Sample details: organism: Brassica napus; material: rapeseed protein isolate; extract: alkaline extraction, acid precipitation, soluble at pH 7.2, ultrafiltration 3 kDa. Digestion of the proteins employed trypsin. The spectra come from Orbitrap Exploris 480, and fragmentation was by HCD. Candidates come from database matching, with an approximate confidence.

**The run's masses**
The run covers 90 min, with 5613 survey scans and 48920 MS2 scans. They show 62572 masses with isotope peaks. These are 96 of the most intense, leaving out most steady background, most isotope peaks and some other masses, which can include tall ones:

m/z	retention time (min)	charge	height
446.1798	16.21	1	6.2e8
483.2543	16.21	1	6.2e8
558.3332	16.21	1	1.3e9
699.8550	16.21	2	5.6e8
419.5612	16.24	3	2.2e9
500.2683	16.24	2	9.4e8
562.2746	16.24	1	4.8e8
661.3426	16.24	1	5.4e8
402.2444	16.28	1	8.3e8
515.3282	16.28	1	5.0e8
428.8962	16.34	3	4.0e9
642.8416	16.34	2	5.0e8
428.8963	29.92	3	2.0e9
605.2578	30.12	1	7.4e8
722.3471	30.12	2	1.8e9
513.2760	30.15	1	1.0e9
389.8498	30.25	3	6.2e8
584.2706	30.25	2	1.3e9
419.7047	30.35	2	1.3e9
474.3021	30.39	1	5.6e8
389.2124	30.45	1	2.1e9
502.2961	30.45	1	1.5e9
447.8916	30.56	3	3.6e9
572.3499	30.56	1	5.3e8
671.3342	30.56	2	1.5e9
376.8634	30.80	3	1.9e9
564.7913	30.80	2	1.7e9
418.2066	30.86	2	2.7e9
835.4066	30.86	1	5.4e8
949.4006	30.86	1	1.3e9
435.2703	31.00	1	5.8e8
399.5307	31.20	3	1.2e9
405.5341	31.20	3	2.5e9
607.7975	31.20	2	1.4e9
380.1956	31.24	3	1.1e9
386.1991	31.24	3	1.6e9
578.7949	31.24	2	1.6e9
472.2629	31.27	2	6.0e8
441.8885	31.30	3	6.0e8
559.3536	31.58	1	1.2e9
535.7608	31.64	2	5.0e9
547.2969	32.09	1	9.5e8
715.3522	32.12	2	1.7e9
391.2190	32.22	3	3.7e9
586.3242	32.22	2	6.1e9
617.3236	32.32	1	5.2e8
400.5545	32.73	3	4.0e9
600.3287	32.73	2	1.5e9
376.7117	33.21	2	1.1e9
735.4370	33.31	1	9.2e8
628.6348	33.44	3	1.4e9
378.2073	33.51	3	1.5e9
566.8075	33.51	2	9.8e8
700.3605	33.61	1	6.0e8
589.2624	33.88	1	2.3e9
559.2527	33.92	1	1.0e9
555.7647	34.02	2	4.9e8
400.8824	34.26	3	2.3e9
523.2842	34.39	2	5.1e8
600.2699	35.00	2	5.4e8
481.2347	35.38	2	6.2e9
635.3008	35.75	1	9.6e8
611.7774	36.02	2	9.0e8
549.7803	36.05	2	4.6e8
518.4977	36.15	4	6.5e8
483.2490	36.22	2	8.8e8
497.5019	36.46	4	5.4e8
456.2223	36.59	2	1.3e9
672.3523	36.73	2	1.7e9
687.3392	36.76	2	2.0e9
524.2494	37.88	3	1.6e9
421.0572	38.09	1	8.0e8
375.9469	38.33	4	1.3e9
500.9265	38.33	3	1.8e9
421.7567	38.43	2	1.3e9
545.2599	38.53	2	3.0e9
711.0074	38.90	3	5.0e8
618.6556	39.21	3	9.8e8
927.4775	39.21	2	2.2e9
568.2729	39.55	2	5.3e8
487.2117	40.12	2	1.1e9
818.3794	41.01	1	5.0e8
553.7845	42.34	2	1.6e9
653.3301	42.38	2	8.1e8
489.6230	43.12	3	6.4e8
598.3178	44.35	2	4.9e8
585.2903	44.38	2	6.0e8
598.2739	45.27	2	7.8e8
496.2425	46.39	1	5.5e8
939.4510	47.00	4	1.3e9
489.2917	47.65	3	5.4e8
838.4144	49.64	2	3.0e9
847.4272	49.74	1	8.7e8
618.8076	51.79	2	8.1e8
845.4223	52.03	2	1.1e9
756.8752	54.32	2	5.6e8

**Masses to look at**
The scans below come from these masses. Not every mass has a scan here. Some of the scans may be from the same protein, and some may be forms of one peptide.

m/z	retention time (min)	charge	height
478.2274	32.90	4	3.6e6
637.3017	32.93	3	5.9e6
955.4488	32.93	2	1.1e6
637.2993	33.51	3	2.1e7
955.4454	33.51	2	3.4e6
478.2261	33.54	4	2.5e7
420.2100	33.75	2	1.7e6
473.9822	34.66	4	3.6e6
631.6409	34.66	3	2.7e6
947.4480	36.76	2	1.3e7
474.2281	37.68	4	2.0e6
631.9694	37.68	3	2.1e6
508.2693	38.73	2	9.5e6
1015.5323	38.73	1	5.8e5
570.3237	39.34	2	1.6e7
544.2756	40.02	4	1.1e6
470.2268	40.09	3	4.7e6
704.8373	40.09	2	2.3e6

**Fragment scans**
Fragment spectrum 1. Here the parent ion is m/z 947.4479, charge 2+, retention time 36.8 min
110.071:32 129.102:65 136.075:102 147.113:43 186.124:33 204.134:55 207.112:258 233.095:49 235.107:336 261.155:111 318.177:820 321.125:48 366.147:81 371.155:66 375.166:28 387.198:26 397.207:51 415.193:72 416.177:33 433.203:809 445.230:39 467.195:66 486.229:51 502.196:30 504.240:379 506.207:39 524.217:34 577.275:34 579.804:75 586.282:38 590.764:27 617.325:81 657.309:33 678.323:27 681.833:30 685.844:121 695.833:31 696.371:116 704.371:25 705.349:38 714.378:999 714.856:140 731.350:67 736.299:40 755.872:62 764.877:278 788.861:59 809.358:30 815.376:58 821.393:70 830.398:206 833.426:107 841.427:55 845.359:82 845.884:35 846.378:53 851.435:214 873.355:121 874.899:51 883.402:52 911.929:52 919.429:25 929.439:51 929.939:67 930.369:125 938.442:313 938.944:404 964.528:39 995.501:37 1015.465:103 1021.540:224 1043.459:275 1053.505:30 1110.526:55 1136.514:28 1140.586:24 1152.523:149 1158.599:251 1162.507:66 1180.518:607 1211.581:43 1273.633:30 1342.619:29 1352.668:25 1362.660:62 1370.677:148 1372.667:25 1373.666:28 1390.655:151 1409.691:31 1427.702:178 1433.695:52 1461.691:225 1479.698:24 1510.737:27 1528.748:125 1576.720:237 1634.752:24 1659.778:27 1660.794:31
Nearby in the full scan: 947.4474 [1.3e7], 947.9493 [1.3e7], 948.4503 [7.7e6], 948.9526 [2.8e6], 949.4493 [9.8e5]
ID: AYMTGPDHGIHPLAN(deam)GGGK
Posterior probability: 99%
Close rivals: n/a
From: BnaC05g03600D protein (BnaC05g03600D, A0A078FAS4)
Ion assignments: 110.071 = H immonium, 129.102 = y1-H2O, 136.075 = Y immonium, 147.113 = y1, 186.124 = y2-H2O, 204.134 = y2, 207.112 = a2, 233.095 = MT internal, 235.107 = b2, 261.155 = y3, 318.177 = y4, 366.147 = b3, 371.155 = TGPD internal, 397.207 = PLAN(deam) internal, 416.177 = y5-NH3, 433.203 = y5, 445.230 = HGIH internal, 467.195 = b4, 504.240 = y6, 506.207 = b5-H2O, 524.217 = b5, 579.804 = y12(2+), 590.764 = b11(2+), 617.325 = y7, 657.309 = PDHGIH internal, 685.844 = y14(2+), 695.833 = b13(2+), 705.349 = y15-H2O(2+), 714.378 = y8, 731.350 = b14(2+), 736.299 = b7, 755.872 = y16-H2O(2+), 764.877 = y16(2+), 788.861 = b15(2+), 821.393 = y17-H2O(2+), 830.398 = y17(2+), 845.359 = a8, 845.884 = b17(2+), 851.435 = y9, 873.355 = b8, 911.929 = y18(2+), 930.369 = b9, 938.442 = prec-H2O(2+), 938.944 = prec-H2O(2+) isotope, 964.528 = y10, 1015.465 = a10, 1021.540 = y11, 1043.459 = b10, 1152.523 = a11, 1158.599 = y12, 1162.507 = b11-H2O, 1180.518 = b11, 1273.633 = y13, 1352.668 = y14-H2O, 1362.660 = a13, 1370.677 = y14, 1390.655 = b13, 1409.691 = y15-H2O, 1427.702 = y15, 1433.695 = a14, 1461.691 = b14, 1510.737 = y16-H2O, 1528.748 = y16, 1576.720 = b15, 1659.778 = y17, 1660.794 = y17 isotope

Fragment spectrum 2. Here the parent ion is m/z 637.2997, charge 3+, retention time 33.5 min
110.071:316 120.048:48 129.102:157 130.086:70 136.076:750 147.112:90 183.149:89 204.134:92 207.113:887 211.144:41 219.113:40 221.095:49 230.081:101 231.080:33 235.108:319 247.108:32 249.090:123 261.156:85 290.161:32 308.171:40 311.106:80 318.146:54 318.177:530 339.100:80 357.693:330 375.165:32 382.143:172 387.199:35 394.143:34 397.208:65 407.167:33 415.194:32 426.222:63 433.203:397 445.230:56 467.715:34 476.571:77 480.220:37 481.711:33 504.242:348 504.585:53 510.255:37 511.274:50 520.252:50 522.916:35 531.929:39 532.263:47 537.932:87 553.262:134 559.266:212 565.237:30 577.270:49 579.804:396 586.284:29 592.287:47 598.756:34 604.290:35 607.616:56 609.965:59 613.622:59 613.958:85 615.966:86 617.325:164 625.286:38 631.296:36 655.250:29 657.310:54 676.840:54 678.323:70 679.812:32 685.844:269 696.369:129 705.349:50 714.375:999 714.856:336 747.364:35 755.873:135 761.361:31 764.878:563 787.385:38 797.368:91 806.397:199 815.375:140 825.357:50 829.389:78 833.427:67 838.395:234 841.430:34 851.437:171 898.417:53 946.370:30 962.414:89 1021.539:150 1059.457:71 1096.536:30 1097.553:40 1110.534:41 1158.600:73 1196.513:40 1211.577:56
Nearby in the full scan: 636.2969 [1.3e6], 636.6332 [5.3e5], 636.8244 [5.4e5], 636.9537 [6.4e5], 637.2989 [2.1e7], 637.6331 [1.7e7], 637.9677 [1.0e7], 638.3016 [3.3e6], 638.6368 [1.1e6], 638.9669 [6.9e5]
Relative to scan 1, the neutral mass is about 16.00 Da heavier. Recurring here: scan 1's y7, y8, y9, y11, y12, y12(2+), y14(2+) and y16(2+). Moved by the same mass, divided by the ion's charge: that scan's b3 to 382.143, b9 to 946.370, b10 to 1059.457, b11 to 1196.513, b11(2+) to 598.756.
ID: AYM(ox)TGPDHGIHPLAN(deam)GGGK
Posterior probability: 99%
Close rivals: n/a
From: BnaC05g03600D protein (BnaC05g03600D, A0A078FAS4)
Ion assignments: 110.071 = H immonium, 129.102 = y1-H2O, 130.086 = y1-NH3, 136.076 = Y immonium, 147.112 = y1, 183.149 = PL-CO internal, 204.134 = y2, 207.113 = a2, 211.144 = PL internal, 221.095 = M(ox)T-CO internal, 231.080 = M(ox)T-H2O internal, 235.108 = b2, 249.090 = M(ox)T internal, 261.156 = y3, 308.171 = HGI internal, 311.106 = YM(ox) internal, 318.146 = b3-CH4SO, 318.177 = y4, 357.693 = y8(2+), 382.143 = b3, 397.208 = PLAN(deam) internal, 407.167 = GPDH internal, 426.222 = y9(2+), 433.203 = y5, 445.230 = HGIH internal, 504.242 = y6, 510.255 = y16(3+), 511.274 = y11(2+), 520.252 = PDHGI internal, 559.266 = y17(3+), 579.804 = y12(2+), 598.756 = b11(2+), 613.622 = y18(3+), 613.958 = y18(3+) isotope, 615.966 = prec-CH4SO(3+), 617.325 = y7, 631.296 = prec-H2O(3+), 657.310 = PDHGIH internal, 676.840 = y14-H2O(2+), 685.844 = y14(2+), 705.349 = y15-H2O(2+), 714.375 = y8, 755.873 = y16-H2O(2+), 764.878 = y16(2+), 806.397 = y17-CH4SO(2+), 825.357 = b8-CH4SO, 829.389 = y17-H2O(2+), 838.395 = y17(2+), 851.437 = y9, 946.370 = b9, 1021.539 = y11, 1059.457 = b10, 1158.600 = y12, 1196.513 = b11

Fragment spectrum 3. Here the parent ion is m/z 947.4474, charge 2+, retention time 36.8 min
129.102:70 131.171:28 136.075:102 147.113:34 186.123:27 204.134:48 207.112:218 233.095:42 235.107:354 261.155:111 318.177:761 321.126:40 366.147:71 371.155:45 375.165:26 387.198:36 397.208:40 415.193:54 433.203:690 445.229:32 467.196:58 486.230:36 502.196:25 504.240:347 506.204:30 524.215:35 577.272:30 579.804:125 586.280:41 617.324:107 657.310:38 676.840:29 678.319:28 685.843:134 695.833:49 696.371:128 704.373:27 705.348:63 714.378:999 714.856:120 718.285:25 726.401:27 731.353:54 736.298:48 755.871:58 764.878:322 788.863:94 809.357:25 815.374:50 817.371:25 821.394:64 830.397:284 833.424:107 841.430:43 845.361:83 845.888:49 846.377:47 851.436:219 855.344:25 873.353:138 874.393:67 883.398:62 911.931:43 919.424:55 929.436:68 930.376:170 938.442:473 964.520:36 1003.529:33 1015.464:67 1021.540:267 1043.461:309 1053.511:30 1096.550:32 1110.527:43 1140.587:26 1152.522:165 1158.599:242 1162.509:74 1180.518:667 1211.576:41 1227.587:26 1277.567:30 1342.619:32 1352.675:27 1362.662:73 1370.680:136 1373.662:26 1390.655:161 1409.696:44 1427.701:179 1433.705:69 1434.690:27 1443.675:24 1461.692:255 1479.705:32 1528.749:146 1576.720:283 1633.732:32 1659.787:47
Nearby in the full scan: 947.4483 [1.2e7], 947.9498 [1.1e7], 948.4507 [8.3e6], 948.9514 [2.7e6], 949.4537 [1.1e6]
Same precursor as scan 1 and at about the same time. The peaks in common include that scan's y14, y14(2+), y15, y16, y16(2+), y17, y17(2+) and y18(2+).
ID: AYMTGPDHGIHPLAN(deam)GGGK
Posterior probability: 99%
Close rivals: n/a
From: BnaC05g03600D protein (BnaC05g03600D, A0A078FAS4)
Ion assignments: 129.102 = y1-H2O, 136.075 = Y immonium, 147.113 = y1, 186.123 = y2-H2O, 204.134 = y2, 207.112 = a2, 233.095 = MT internal, 235.107 = b2, 261.155 = y3, 318.177 = y4, 366.147 = b3, 371.155 = TGPD internal, 397.208 = PLAN(deam) internal, 433.203 = y5, 445.229 = HGIH internal, 467.196 = b4, 504.240 = y6, 506.204 = b5-H2O, 524.215 = b5, 579.804 = y12(2+), 617.324 = y7, 657.310 = PDHGIH internal, 676.840 = y14-H2O(2+), 685.843 = y14(2+), 695.833 = b13(2+), 705.348 = y15-H2O(2+), 714.378 = y8, 718.285 = b7-H2O, 731.353 = b14(2+), 736.298 = b7, 755.871 = y16-H2O(2+), 764.878 = y16(2+), 788.863 = b15(2+), 817.371 = b16(2+), 821.394 = y17-H2O(2+), 830.397 = y17(2+), 845.361 = a8, 845.888 = b17(2+), 851.436 = y9, 855.344 = b8-H2O, 873.353 = b8, 874.393 = b18(2+), 911.931 = y18(2+), 930.376 = b9, 938.442 = prec-H2O(2+), 964.520 = y10, 1015.464 = a10, 1021.540 = y11, 1043.461 = b10, 1152.522 = a11, 1158.599 = y12, 1162.509 = b11-H2O, 1180.518 = b11, 1277.567 = b12, 1352.675 = y14-H2O, 1362.662 = a13, 1370.680 = y14, 1390.655 = b13, 1409.696 = y15-H2O, 1427.701 = y15, 1433.705 = a14, 1443.675 = b14-H2O, 1461.692 = b14, 1528.749 = y16, 1576.720 = b15, 1633.732 = b16, 1659.787 = y17

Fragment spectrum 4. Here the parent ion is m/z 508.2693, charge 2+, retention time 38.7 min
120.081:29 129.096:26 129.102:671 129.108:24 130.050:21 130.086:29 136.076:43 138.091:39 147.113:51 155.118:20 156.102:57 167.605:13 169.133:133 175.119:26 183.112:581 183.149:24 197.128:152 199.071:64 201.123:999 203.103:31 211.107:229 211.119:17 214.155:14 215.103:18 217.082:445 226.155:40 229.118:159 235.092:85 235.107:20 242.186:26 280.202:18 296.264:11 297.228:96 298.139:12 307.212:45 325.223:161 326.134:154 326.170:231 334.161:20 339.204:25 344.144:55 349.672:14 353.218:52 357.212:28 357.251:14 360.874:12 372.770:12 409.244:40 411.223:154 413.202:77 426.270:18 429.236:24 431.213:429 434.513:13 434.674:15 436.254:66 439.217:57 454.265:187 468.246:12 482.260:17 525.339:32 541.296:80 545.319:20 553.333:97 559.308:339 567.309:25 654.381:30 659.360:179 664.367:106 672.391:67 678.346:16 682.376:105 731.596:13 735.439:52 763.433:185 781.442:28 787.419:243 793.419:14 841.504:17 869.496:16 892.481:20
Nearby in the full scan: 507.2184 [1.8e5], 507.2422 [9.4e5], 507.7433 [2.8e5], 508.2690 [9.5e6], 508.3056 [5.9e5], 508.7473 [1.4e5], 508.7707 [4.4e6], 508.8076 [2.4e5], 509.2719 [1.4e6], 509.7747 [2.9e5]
ID: EVDIKPVES
Posterior probability: 99%
Close rivals: n/a
From: BnaC05g03600D protein (BnaC05g03600D, A0A078FAS4)
Ion assignments: 169.133 = PV-CO internal, 197.128 = PV internal, 201.123 = a2, 211.107 = b2-H2O, 215.103 = VD internal, 217.082 = y2-H2O, 226.155 = KP internal, 229.118 = b2, 235.092 = y2, 242.186 = IK internal, 325.223 = KPV internal, 326.134 = b3-H2O, 326.170 = PVE internal, 334.161 = y3, 344.144 = b3, 357.212 = DIK internal, 413.202 = y4-H2O, 431.213 = y4, 439.217 = b4-H2O, 454.265 = DIKP internal, 541.296 = y5-H2O, 559.308 = y5, 567.309 = b5-H2O, 654.381 = y6-H2O, 664.367 = b6-H2O, 672.391 = y6, 682.376 = b6, 763.433 = b7-H2O, 781.442 = b7, 787.419 = y7, 892.481 = b8-H2O

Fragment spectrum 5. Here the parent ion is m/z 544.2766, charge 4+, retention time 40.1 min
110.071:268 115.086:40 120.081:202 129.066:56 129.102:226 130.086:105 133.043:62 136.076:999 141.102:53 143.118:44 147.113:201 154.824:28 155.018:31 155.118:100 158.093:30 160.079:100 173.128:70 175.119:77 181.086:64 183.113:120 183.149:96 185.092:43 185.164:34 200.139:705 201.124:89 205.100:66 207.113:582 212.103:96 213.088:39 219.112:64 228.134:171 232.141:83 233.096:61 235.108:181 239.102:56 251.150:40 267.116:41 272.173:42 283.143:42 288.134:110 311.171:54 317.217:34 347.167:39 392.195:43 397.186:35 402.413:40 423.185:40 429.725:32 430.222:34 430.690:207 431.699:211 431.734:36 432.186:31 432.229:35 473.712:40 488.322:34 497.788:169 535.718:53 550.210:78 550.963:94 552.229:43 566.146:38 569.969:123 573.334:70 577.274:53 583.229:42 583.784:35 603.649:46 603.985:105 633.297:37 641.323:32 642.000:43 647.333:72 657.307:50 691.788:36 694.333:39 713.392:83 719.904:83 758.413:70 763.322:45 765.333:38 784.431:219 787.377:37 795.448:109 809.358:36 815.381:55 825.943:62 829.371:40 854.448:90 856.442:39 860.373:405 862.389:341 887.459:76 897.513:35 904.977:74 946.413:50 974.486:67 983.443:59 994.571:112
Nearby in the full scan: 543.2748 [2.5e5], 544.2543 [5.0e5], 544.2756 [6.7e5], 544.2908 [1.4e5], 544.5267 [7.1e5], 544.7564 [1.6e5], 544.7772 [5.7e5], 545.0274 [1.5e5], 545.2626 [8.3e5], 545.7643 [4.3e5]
Against scan 1, this peptide measures about 280.20 Da heavier. Shared peaks include scan 1's b2 and y1. Moved by the same mass, divided by the ion's charge: that scan's y5 to 713.392 (y8 here), y6 to 784.431 (y9 here), y7 to 897.513 (y10 here), y8 to 994.571 (y11 here), y12(2+) to 719.904 (y15(2+) here).
ID: AYMTGPDHGIHPLAN(-nh3)GGGKGLK
Posterior probability: 70%
Close rivals: n/a
From: BnaC05g03600D protein (BnaC05g03600D, A0A078FAS4), if the peptide is right
Ion assignments: 110.071 = H immonium, 129.102 = y1-H2O, 130.086 = y1-NH3, 136.076 = Y immonium, 147.113 = y1, 207.113 = a2, 235.108 = b2, 317.217 = y3, 497.788 = y11(2+), 550.963 = y17(3+), 569.969 = y18(3+), 603.649 = y19(3+), 647.333 = y20(3+), 657.307 = PDHGIH internal, 713.392 = y8, 719.904 = y15(2+), 784.431 = y9, 825.943 = y17(2+), 854.448 = y18(2+), 897.513 = y10, 904.977 = y19(2+), 994.571 = y11

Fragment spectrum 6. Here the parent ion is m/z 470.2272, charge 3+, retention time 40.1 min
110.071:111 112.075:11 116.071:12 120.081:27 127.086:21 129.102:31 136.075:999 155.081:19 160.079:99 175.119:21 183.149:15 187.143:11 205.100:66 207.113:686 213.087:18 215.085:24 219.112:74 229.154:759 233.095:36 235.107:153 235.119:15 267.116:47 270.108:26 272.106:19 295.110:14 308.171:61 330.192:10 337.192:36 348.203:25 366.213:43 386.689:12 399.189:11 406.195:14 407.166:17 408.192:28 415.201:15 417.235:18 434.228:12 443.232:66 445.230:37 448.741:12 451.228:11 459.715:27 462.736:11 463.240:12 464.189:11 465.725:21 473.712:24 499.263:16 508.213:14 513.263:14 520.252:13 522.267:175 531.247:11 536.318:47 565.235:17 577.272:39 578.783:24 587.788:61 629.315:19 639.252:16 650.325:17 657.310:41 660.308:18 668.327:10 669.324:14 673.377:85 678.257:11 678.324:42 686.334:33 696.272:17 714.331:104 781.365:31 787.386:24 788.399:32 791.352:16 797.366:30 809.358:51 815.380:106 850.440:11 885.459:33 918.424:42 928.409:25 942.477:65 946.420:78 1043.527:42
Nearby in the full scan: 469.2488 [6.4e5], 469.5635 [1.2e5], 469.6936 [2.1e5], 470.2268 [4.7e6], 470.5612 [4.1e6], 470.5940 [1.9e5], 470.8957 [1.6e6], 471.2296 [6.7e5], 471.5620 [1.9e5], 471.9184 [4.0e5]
Against scan 3, this peptide measures about 485.22 Da lighter. Shared peaks include scan 3's b2. Moved by the same mass, divided by the ion's charge: scan 3's y8 to 229.154 (y2 here), y9 to 366.213 (y3 here), y11 to 536.318 (y5 here), y12 to 673.377 (y6 here), y12(2+) to 337.192 (y6(2+) here).
ID: AYMTGPDHGIHPL
Posterior probability: 99%
Close rivals: n/a
From: BnaC05g03600D protein (BnaC05g03600D, A0A078FAS4)
Ion assignments: 110.071 = H immonium, 127.086 = GP-CO internal, 136.075 = Y immonium, 155.081 = GP internal, 205.100 = MT-CO internal, 207.113 = a2, 213.087 = PD internal, 215.085 = MT-H2O internal, 229.154 = y2, 233.095 = MT internal, 235.107 = b2, 235.119 = HP internal, 267.116 = YM-CO internal, 270.108 = GPD internal, 295.110 = YM internal, 308.171 = HGI internal, 337.192 = y6(2+), 348.203 = y3-H2O, 366.213 = y3, 407.166 = GPDH internal, 434.228 = y8-H2O(2+), 443.232 = y8(2+), 445.230 = HGIH internal, 462.736 = y9-H2O(2+), 463.240 = y9-H2O(2+) isotope, 513.263 = y10-H2O(2+), 520.252 = PDHGI internal, 522.267 = y10(2+), 536.318 = y5, 578.783 = y11-H2O(2+), 587.788 = y11(2+), 657.310 = PDHGIH internal, 660.308 = y12-H2O(2+), 669.324 = y12(2+), 673.377 = y6, 788.399 = y7, 885.459 = y8, 942.477 = y9, 1043.527 = y10

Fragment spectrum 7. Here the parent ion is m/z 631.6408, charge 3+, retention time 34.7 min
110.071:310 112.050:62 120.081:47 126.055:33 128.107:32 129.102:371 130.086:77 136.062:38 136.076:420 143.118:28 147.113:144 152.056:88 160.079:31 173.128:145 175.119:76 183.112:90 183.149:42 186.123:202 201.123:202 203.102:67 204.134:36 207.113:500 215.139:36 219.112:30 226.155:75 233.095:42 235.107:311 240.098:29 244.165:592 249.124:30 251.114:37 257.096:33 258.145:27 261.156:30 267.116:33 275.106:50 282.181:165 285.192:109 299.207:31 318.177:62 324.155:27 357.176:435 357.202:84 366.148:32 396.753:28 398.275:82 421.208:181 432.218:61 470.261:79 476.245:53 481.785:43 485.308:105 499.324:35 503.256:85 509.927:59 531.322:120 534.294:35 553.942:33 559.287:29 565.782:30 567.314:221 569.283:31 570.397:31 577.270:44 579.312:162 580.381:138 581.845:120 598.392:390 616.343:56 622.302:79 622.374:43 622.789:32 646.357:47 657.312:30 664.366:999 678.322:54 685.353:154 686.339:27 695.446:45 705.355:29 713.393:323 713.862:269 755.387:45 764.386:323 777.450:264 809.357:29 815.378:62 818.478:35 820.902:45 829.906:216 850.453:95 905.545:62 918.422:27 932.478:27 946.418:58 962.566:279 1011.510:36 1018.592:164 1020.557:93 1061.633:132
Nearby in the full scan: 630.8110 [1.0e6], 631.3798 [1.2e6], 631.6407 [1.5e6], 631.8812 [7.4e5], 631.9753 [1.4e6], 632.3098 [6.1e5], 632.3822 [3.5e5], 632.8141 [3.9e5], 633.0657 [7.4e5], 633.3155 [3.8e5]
Against scan 3, this peptide measures about 0.98 Da lighter. Recurring here: that scan's b2, b3, y1, y2, y3 and y4. Moved by the same mass: scan 3's y5 to 432.218, y6 to 503.256, y7 to 616.343, y8 to 713.393, y9 to 850.453.
ID: AYMTGPDHGIHPLANGGGK
Posterior probability: 99%
Close rivals: n/a
From: BnaC05g03600D protein (BnaC05g03600D, A0A078FAS4)
Ion assignments: 110.071 = H immonium, 129.102 = y1-H2O, 130.086 = y1-NH3, 136.076 = Y immonium, 147.113 = y1, 186.123 = y2-H2O, 204.134 = y2, 207.113 = a2, 235.107 = b2, 261.156 = y3, 282.181 = PLA internal, 318.177 = y4, 357.202 = y8(2+), 366.148 = b3, 432.218 = y5, 503.256 = y6, 509.927 = y16(3+), 579.312 = y12(2+), 616.343 = y7, 657.312 = PDHGIH internal, 685.353 = y14(2+), 705.355 = y15-NH3(2+), 713.393 = y8, 713.862 = y15(2+), 755.387 = y16-H2O(2+), 764.386 = y16(2+), 820.902 = y17-H2O(2+), 829.906 = y17(2+), 850.453 = y9, 1020.557 = y11
Likely also present: VTVGKLPPPEPK/2 at m/z 631.38, with 201.123 = b2, 244.165 = y2, 470.261 = y4, 485.308 = b5, 567.314 = y5, 598.392 = b6, 664.366 = y6, 695.446 = b7, 777.450 = y7, 905.545 = y8, 962.566 = y9, 1018.592 = b10, 1061.633 = y10

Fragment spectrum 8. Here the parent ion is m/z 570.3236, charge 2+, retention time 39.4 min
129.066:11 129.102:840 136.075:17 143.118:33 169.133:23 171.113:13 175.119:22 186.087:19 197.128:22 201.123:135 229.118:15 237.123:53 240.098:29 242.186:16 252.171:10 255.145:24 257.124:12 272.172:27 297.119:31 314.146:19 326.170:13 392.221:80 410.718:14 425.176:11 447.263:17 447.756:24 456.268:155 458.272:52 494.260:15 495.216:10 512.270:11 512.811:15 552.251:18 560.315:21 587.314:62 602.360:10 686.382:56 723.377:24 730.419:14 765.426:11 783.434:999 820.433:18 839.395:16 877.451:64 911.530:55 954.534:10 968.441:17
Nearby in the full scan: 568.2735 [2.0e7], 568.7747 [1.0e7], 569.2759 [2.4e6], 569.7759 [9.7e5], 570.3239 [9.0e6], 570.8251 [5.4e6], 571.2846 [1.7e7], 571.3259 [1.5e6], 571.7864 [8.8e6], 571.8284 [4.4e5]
ID: DIKPVESVPR
Posterior probability: 99%
Close rivals: n/a
From: BnaC05g03600D protein (BnaC05g03600D, A0A078FAS4)
Ion assignments: 169.133 = PV-CO internal, 175.119 = y1, 197.128 = PV internal, 201.123 = a2, 229.118 = b2, 242.186 = IK internal, 255.145 = y2-NH3, 272.172 = y2, 326.170 = PVE internal, 392.221 = y7(2+), 447.263 = y8-H2O(2+), 447.756 = y8-NH3(2+), 456.268 = y8(2+), 458.272 = y4, 512.270 = PVESV internal, 512.811 = y9(2+), 587.314 = y5, 686.382 = y6, 765.426 = y7-H2O, 783.434 = y7, 911.530 = y8

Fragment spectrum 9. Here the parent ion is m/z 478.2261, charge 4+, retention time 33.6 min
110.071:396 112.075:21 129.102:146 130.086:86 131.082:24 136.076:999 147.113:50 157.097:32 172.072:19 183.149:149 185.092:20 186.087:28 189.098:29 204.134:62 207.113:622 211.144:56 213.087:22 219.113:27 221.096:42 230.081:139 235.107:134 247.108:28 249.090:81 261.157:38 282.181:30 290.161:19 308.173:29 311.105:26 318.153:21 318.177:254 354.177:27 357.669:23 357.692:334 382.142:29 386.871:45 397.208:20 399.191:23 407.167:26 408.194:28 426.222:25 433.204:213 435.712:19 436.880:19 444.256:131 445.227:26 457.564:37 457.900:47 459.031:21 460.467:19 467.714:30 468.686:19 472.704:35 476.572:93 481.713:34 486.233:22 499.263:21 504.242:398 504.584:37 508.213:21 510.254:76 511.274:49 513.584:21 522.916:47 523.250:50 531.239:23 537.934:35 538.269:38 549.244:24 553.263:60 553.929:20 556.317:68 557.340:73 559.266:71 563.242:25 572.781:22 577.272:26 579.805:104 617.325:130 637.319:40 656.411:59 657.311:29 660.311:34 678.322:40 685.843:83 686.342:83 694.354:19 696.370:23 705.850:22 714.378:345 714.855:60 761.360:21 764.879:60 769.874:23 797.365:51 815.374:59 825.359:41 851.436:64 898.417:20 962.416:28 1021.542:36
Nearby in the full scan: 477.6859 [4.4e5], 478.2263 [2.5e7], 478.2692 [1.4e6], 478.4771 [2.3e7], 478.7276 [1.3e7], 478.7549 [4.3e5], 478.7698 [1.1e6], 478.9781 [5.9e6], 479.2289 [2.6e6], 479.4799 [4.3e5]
Same neutral mass as scan 2, in a different charge state and at about the same time. The peaks in common include that scan's y9(2+), y11, y11(2+), y12(2+), y14(2+), y16(2+), y16(3+) and y17(3+).
ID: AYM(ox)TGPDHGIHPLAN(deam)GGGK
Posterior probability: 99%
Close rivals: n/a
From: BnaC05g03600D protein (BnaC05g03600D, A0A078FAS4)
Ion assignments: 110.071 = H immonium, 129.102 = y1-H2O, 130.086 = y1-NH3, 131.082 = y3(2+), 136.076 = Y immonium, 147.113 = y1, 172.072 = GGG internal, 183.149 = PL-CO internal, 185.092 = PD-CO internal, 204.134 = y2, 207.113 = a2, 211.144 = PL internal, 213.087 = PD internal, 221.096 = M(ox)T-CO internal, 235.107 = b2, 249.090 = M(ox)T internal, 261.157 = y3, 282.181 = PLA internal, 308.173 = HGI internal, 311.105 = YM(ox) internal, 318.177 = y4, 357.692 = y8(2+), 382.142 = b3, 386.871 = y12(3+), 397.208 = PLAN(deam) internal, 407.167 = GPDH internal, 426.222 = y9(2+), 433.204 = y5, 445.227 = HGIH internal, 457.564 = y14(3+), 457.900 = y14(3+) isotope, 460.467 = y18(4+), 476.572 = y15(3+), 504.242 = y6, 510.254 = y16(3+), 511.274 = y11(2+), 559.266 = y17(3+), 579.805 = y12(2+), 617.325 = y7, 637.319 = y13(2+), 657.311 = PDHGIH internal, 685.843 = y14(2+), 686.342 = y14(2+) isotope, 714.378 = y8, 764.879 = y16(2+), 851.436 = y9, 1021.542 = y11

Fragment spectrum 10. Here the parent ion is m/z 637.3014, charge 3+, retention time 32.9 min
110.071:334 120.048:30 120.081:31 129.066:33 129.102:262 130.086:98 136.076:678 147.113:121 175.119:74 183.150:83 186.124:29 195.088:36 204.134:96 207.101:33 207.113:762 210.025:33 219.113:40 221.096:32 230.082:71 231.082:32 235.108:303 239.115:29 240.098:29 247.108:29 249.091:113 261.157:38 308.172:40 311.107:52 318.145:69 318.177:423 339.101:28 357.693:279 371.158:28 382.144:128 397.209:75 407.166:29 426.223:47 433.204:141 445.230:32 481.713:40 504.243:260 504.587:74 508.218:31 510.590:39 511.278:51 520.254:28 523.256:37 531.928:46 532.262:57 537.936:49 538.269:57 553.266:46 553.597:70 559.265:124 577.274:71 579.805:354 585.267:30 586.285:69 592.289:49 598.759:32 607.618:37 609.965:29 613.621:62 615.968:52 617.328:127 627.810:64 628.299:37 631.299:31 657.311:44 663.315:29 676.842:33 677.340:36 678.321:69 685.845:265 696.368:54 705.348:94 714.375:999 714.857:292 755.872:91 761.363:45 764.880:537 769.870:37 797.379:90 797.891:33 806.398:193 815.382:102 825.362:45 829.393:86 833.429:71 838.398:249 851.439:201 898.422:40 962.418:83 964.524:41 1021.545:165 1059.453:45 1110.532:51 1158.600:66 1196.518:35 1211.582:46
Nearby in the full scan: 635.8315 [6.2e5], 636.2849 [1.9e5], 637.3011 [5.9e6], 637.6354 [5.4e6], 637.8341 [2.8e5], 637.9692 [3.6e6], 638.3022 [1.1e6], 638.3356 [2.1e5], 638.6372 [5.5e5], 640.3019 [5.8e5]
Same precursor as scan 2. The peaks in common include that scan's y11(2+), y12, y12(2+), y14(2+), y16(2+), y17(2+), y17(3+) and y18(3+).
ID: AYM(ox)TGPDHGIHPLAN(deam)GGGK
Posterior probability: 99%
Close rivals: n/a
From: BnaC05g03600D protein (BnaC05g03600D, A0A078FAS4)
Ion assignments: 110.071 = H immonium, 129.102 = y1-H2O, 130.086 = y1-NH3, 136.076 = Y immonium, 147.113 = y1, 186.124 = y2-H2O, 195.088 = HG internal, 204.134 = y2, 207.113 = a2, 221.096 = M(ox)T-CO internal, 231.082 = M(ox)T-H2O internal, 235.108 = b2, 249.091 = M(ox)T internal, 261.157 = y3, 308.172 = HGI internal, 311.107 = YM(ox) internal, 318.145 = b3-CH4SO, 318.177 = y4, 357.693 = y8(2+), 371.158 = TGPD internal, 382.144 = b3, 397.209 = PLAN(deam) internal, 407.166 = GPDH internal, 426.223 = y9(2+), 433.204 = y5, 445.230 = HGIH internal, 504.243 = y6, 511.278 = y11(2+), 520.254 = PDHGI internal, 559.265 = y17(3+), 579.805 = y12(2+), 598.759 = b11(2+), 613.621 = y18(3+), 615.968 = prec-CH4SO(3+), 617.328 = y7, 631.299 = prec-H2O(3+), 657.311 = PDHGIH internal, 676.842 = y14-H2O(2+), 677.340 = y14-H2O(2+) isotope, 685.845 = y14(2+), 705.348 = y15-H2O(2+), 714.375 = y8, 755.872 = y16-H2O(2+), 764.880 = y16(2+), 806.398 = y17-CH4SO(2+), 829.393 = y17-H2O(2+), 838.398 = y17(2+), 851.439 = y9, 964.524 = y10, 1021.545 = y11, 1059.453 = b10, 1158.600 = y12, 1196.518 = b11

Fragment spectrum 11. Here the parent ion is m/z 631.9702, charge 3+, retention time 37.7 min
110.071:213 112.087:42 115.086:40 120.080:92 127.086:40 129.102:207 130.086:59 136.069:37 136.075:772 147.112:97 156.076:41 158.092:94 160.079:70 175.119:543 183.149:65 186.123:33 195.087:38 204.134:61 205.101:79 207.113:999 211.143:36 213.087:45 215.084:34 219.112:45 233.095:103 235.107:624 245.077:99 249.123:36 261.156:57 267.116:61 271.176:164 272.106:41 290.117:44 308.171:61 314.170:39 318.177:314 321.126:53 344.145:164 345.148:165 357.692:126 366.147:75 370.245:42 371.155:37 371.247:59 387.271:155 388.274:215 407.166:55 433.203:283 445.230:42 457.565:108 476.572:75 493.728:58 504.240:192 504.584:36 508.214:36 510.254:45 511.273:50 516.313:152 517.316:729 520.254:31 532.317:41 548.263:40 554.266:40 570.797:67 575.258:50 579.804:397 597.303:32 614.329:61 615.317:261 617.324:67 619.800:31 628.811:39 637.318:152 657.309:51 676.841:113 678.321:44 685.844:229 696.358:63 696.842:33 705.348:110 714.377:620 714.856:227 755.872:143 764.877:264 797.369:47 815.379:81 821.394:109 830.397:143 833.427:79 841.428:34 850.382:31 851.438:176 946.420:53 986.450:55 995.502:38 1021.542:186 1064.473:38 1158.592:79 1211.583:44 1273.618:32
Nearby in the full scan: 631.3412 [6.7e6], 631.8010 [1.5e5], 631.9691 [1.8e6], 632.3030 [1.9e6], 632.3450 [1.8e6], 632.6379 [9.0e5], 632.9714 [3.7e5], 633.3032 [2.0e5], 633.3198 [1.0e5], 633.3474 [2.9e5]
Same neutral mass as scan 1, in a different charge state. The peaks in common include scan 1's y9, y11, y12, y12(2+), y13, y14(2+), y16(2+) and y17(2+).
ID: AYMTGPDHGIHPLAN(deam)GGGK
Posterior probability: 99%
Close rivals: n/a
From: BnaC05g03600D protein (BnaC05g03600D, A0A078FAS4)
Ion assignments: 110.071 = H immonium, 129.102 = y1-H2O, 130.086 = y1-NH3, 136.075 = Y immonium, 147.112 = y1, 183.149 = PL-CO internal, 186.123 = y2-H2O, 195.087 = HG internal, 204.134 = y2, 205.101 = MT-CO internal, 207.113 = a2, 211.143 = PL internal, 213.087 = PD internal, 215.084 = MT-H2O internal, 233.095 = MT internal, 235.107 = b2, 261.156 = y3, 272.106 = MTG-H2O internal, 290.117 = MTG internal, 308.171 = HGI internal, 318.177 = y4, 357.692 = y8(2+), 366.147 = b3, 371.155 = TGPD internal, 407.166 = GPDH internal, 433.203 = y5, 445.230 = HGIH internal, 504.240 = y6, 510.254 = y16(3+), 511.273 = y11(2+), 520.254 = PDHGI internal, 579.804 = y12(2+), 617.324 = y7, 637.318 = y13(2+), 657.309 = PDHGIH internal, 676.841 = y14-H2O(2+), 685.844 = y14(2+), 705.348 = y15-H2O(2+), 714.377 = y8, 755.872 = y16-H2O(2+), 764.877 = y16(2+), 821.394 = y17-H2O(2+), 830.397 = y17(2+), 851.438 = y9, 1021.542 = y11, 1158.592 = y12, 1273.618 = y13

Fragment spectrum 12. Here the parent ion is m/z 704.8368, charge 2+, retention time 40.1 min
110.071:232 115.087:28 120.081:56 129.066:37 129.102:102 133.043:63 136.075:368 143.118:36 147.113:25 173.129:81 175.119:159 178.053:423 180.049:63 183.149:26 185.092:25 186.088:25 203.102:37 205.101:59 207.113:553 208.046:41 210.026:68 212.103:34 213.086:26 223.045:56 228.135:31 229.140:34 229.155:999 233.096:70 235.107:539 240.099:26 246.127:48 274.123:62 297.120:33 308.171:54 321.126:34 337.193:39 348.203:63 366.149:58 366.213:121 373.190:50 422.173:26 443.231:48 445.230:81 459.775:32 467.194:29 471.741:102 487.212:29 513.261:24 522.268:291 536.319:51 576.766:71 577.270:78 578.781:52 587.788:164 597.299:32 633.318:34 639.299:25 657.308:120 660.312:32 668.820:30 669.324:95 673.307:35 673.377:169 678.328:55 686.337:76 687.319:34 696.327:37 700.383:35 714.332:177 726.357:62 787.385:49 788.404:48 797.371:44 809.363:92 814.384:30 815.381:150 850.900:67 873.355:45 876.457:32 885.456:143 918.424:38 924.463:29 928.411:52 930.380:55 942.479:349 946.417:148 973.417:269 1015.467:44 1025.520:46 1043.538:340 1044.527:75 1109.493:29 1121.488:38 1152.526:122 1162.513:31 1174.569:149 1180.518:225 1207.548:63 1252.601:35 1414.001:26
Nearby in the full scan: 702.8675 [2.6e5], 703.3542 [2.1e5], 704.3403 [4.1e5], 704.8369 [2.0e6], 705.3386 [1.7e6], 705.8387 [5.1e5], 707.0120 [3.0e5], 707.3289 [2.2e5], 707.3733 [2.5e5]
Same neutral mass as scan 6, in a different charge state and at about the same time. Recurring here: that scan's y6(2+), y7, y8, y8(2+), y9, y10(2+), y11(2+) and y12(2+).
ID: AYMTGPDHGIHPL
Posterior probability: 99%
Close rivals: n/a
From: BnaC05g03600D protein (BnaC05g03600D, A0A078FAS4)
Ion assignments: 110.071 = H immonium, 136.075 = Y immonium, 185.092 = PD-CO internal, 205.101 = MT-CO internal, 207.113 = a2, 213.086 = PD internal, 229.155 = y2, 233.096 = MT internal, 235.107 = b2, 308.171 = HGI internal, 337.193 = y6(2+), 348.203 = y3-H2O, 366.149 = b3, 366.213 = y3, 443.231 = y8(2+), 445.230 = HGIH internal, 467.194 = b4, 471.741 = y9(2+), 513.261 = y10-H2O(2+), 522.268 = y10(2+), 536.319 = y5, 578.781 = y11-H2O(2+), 587.788 = y11(2+), 657.308 = PDHGIH internal, 660.312 = y12-H2O(2+), 669.324 = y12(2+), 673.377 = y6, 696.327 = prec-NH3(2+), 788.404 = y7, 873.355 = b8, 885.456 = y8, 924.463 = y9-H2O, 930.380 = b9, 942.479 = y9, 1025.520 = y10-H2O, 1152.526 = a11, 1162.513 = b11-H2O, 1174.569 = y11, 1180.518 = b11

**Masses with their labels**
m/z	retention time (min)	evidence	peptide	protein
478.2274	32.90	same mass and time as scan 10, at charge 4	AYM(ox)TGPDHGIHPLAN(deam)GGGK	BnaC05g03600D protein (A0A078FAS4)
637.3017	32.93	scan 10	AYM(ox)TGPDHGIHPLAN(deam)GGGK	BnaC05g03600D protein (A0A078FAS4)
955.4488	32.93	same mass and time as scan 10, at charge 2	AYM(ox)TGPDHGIHPLAN(deam)GGGK	BnaC05g03600D protein (A0A078FAS4)
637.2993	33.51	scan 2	AYM(ox)TGPDHGIHPLAN(deam)GGGK	BnaC05g03600D protein (A0A078FAS4)
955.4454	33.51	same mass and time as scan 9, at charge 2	AYM(ox)TGPDHGIHPLAN(deam)GGGK	BnaC05g03600D protein (A0A078FAS4)
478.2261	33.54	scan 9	AYM(ox)TGPDHGIHPLAN(deam)GGGK	BnaC05g03600D protein (A0A078FAS4)
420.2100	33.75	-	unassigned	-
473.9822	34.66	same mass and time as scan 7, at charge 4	AYMTGPDHGIHPLANGGGK	BnaC05g03600D protein (A0A078FAS4)
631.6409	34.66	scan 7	AYMTGPDHGIHPLANGGGK	BnaC05g03600D protein (A0A078FAS4)
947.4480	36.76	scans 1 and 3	AYMTGPDHGIHPLAN(deam)GGGK	BnaC05g03600D protein (A0A078FAS4)
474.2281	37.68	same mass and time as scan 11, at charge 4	AYMTGPDHGIHPLAN(deam)GGGK	BnaC05g03600D protein (A0A078FAS4)
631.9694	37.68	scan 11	AYMTGPDHGIHPLAN(deam)GGGK	BnaC05g03600D protein (A0A078FAS4)
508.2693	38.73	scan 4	EVDIKPVES	BnaC05g03600D protein (A0A078FAS4)
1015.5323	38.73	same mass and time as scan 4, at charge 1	EVDIKPVES	BnaC05g03600D protein (A0A078FAS4)
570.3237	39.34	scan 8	DIKPVESVPR	BnaC05g03600D protein (A0A078FAS4)
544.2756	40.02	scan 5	AYMTGPDHGIHPLAN(-nh3)GGGKGLK (uncertain)	BnaC05g03600D protein (A0A078FAS4), if the peptide is right
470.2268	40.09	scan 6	AYMTGPDHGIHPL	BnaC05g03600D protein (A0A078FAS4)
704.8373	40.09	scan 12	AYMTGPDHGIHPL	BnaC05g03600D protein (A0A078FAS4)

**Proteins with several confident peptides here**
- Scans 1, 2, 3, 4, 6, 7, 8, 9, 10, 11 and 12: 4 peptides of BnaC05g03600D protein (BnaC05g03600D, A0A078FAS4). These scans cover residues 201-219 and 227-238 of its 241 residues. Scan 5 may belong here too.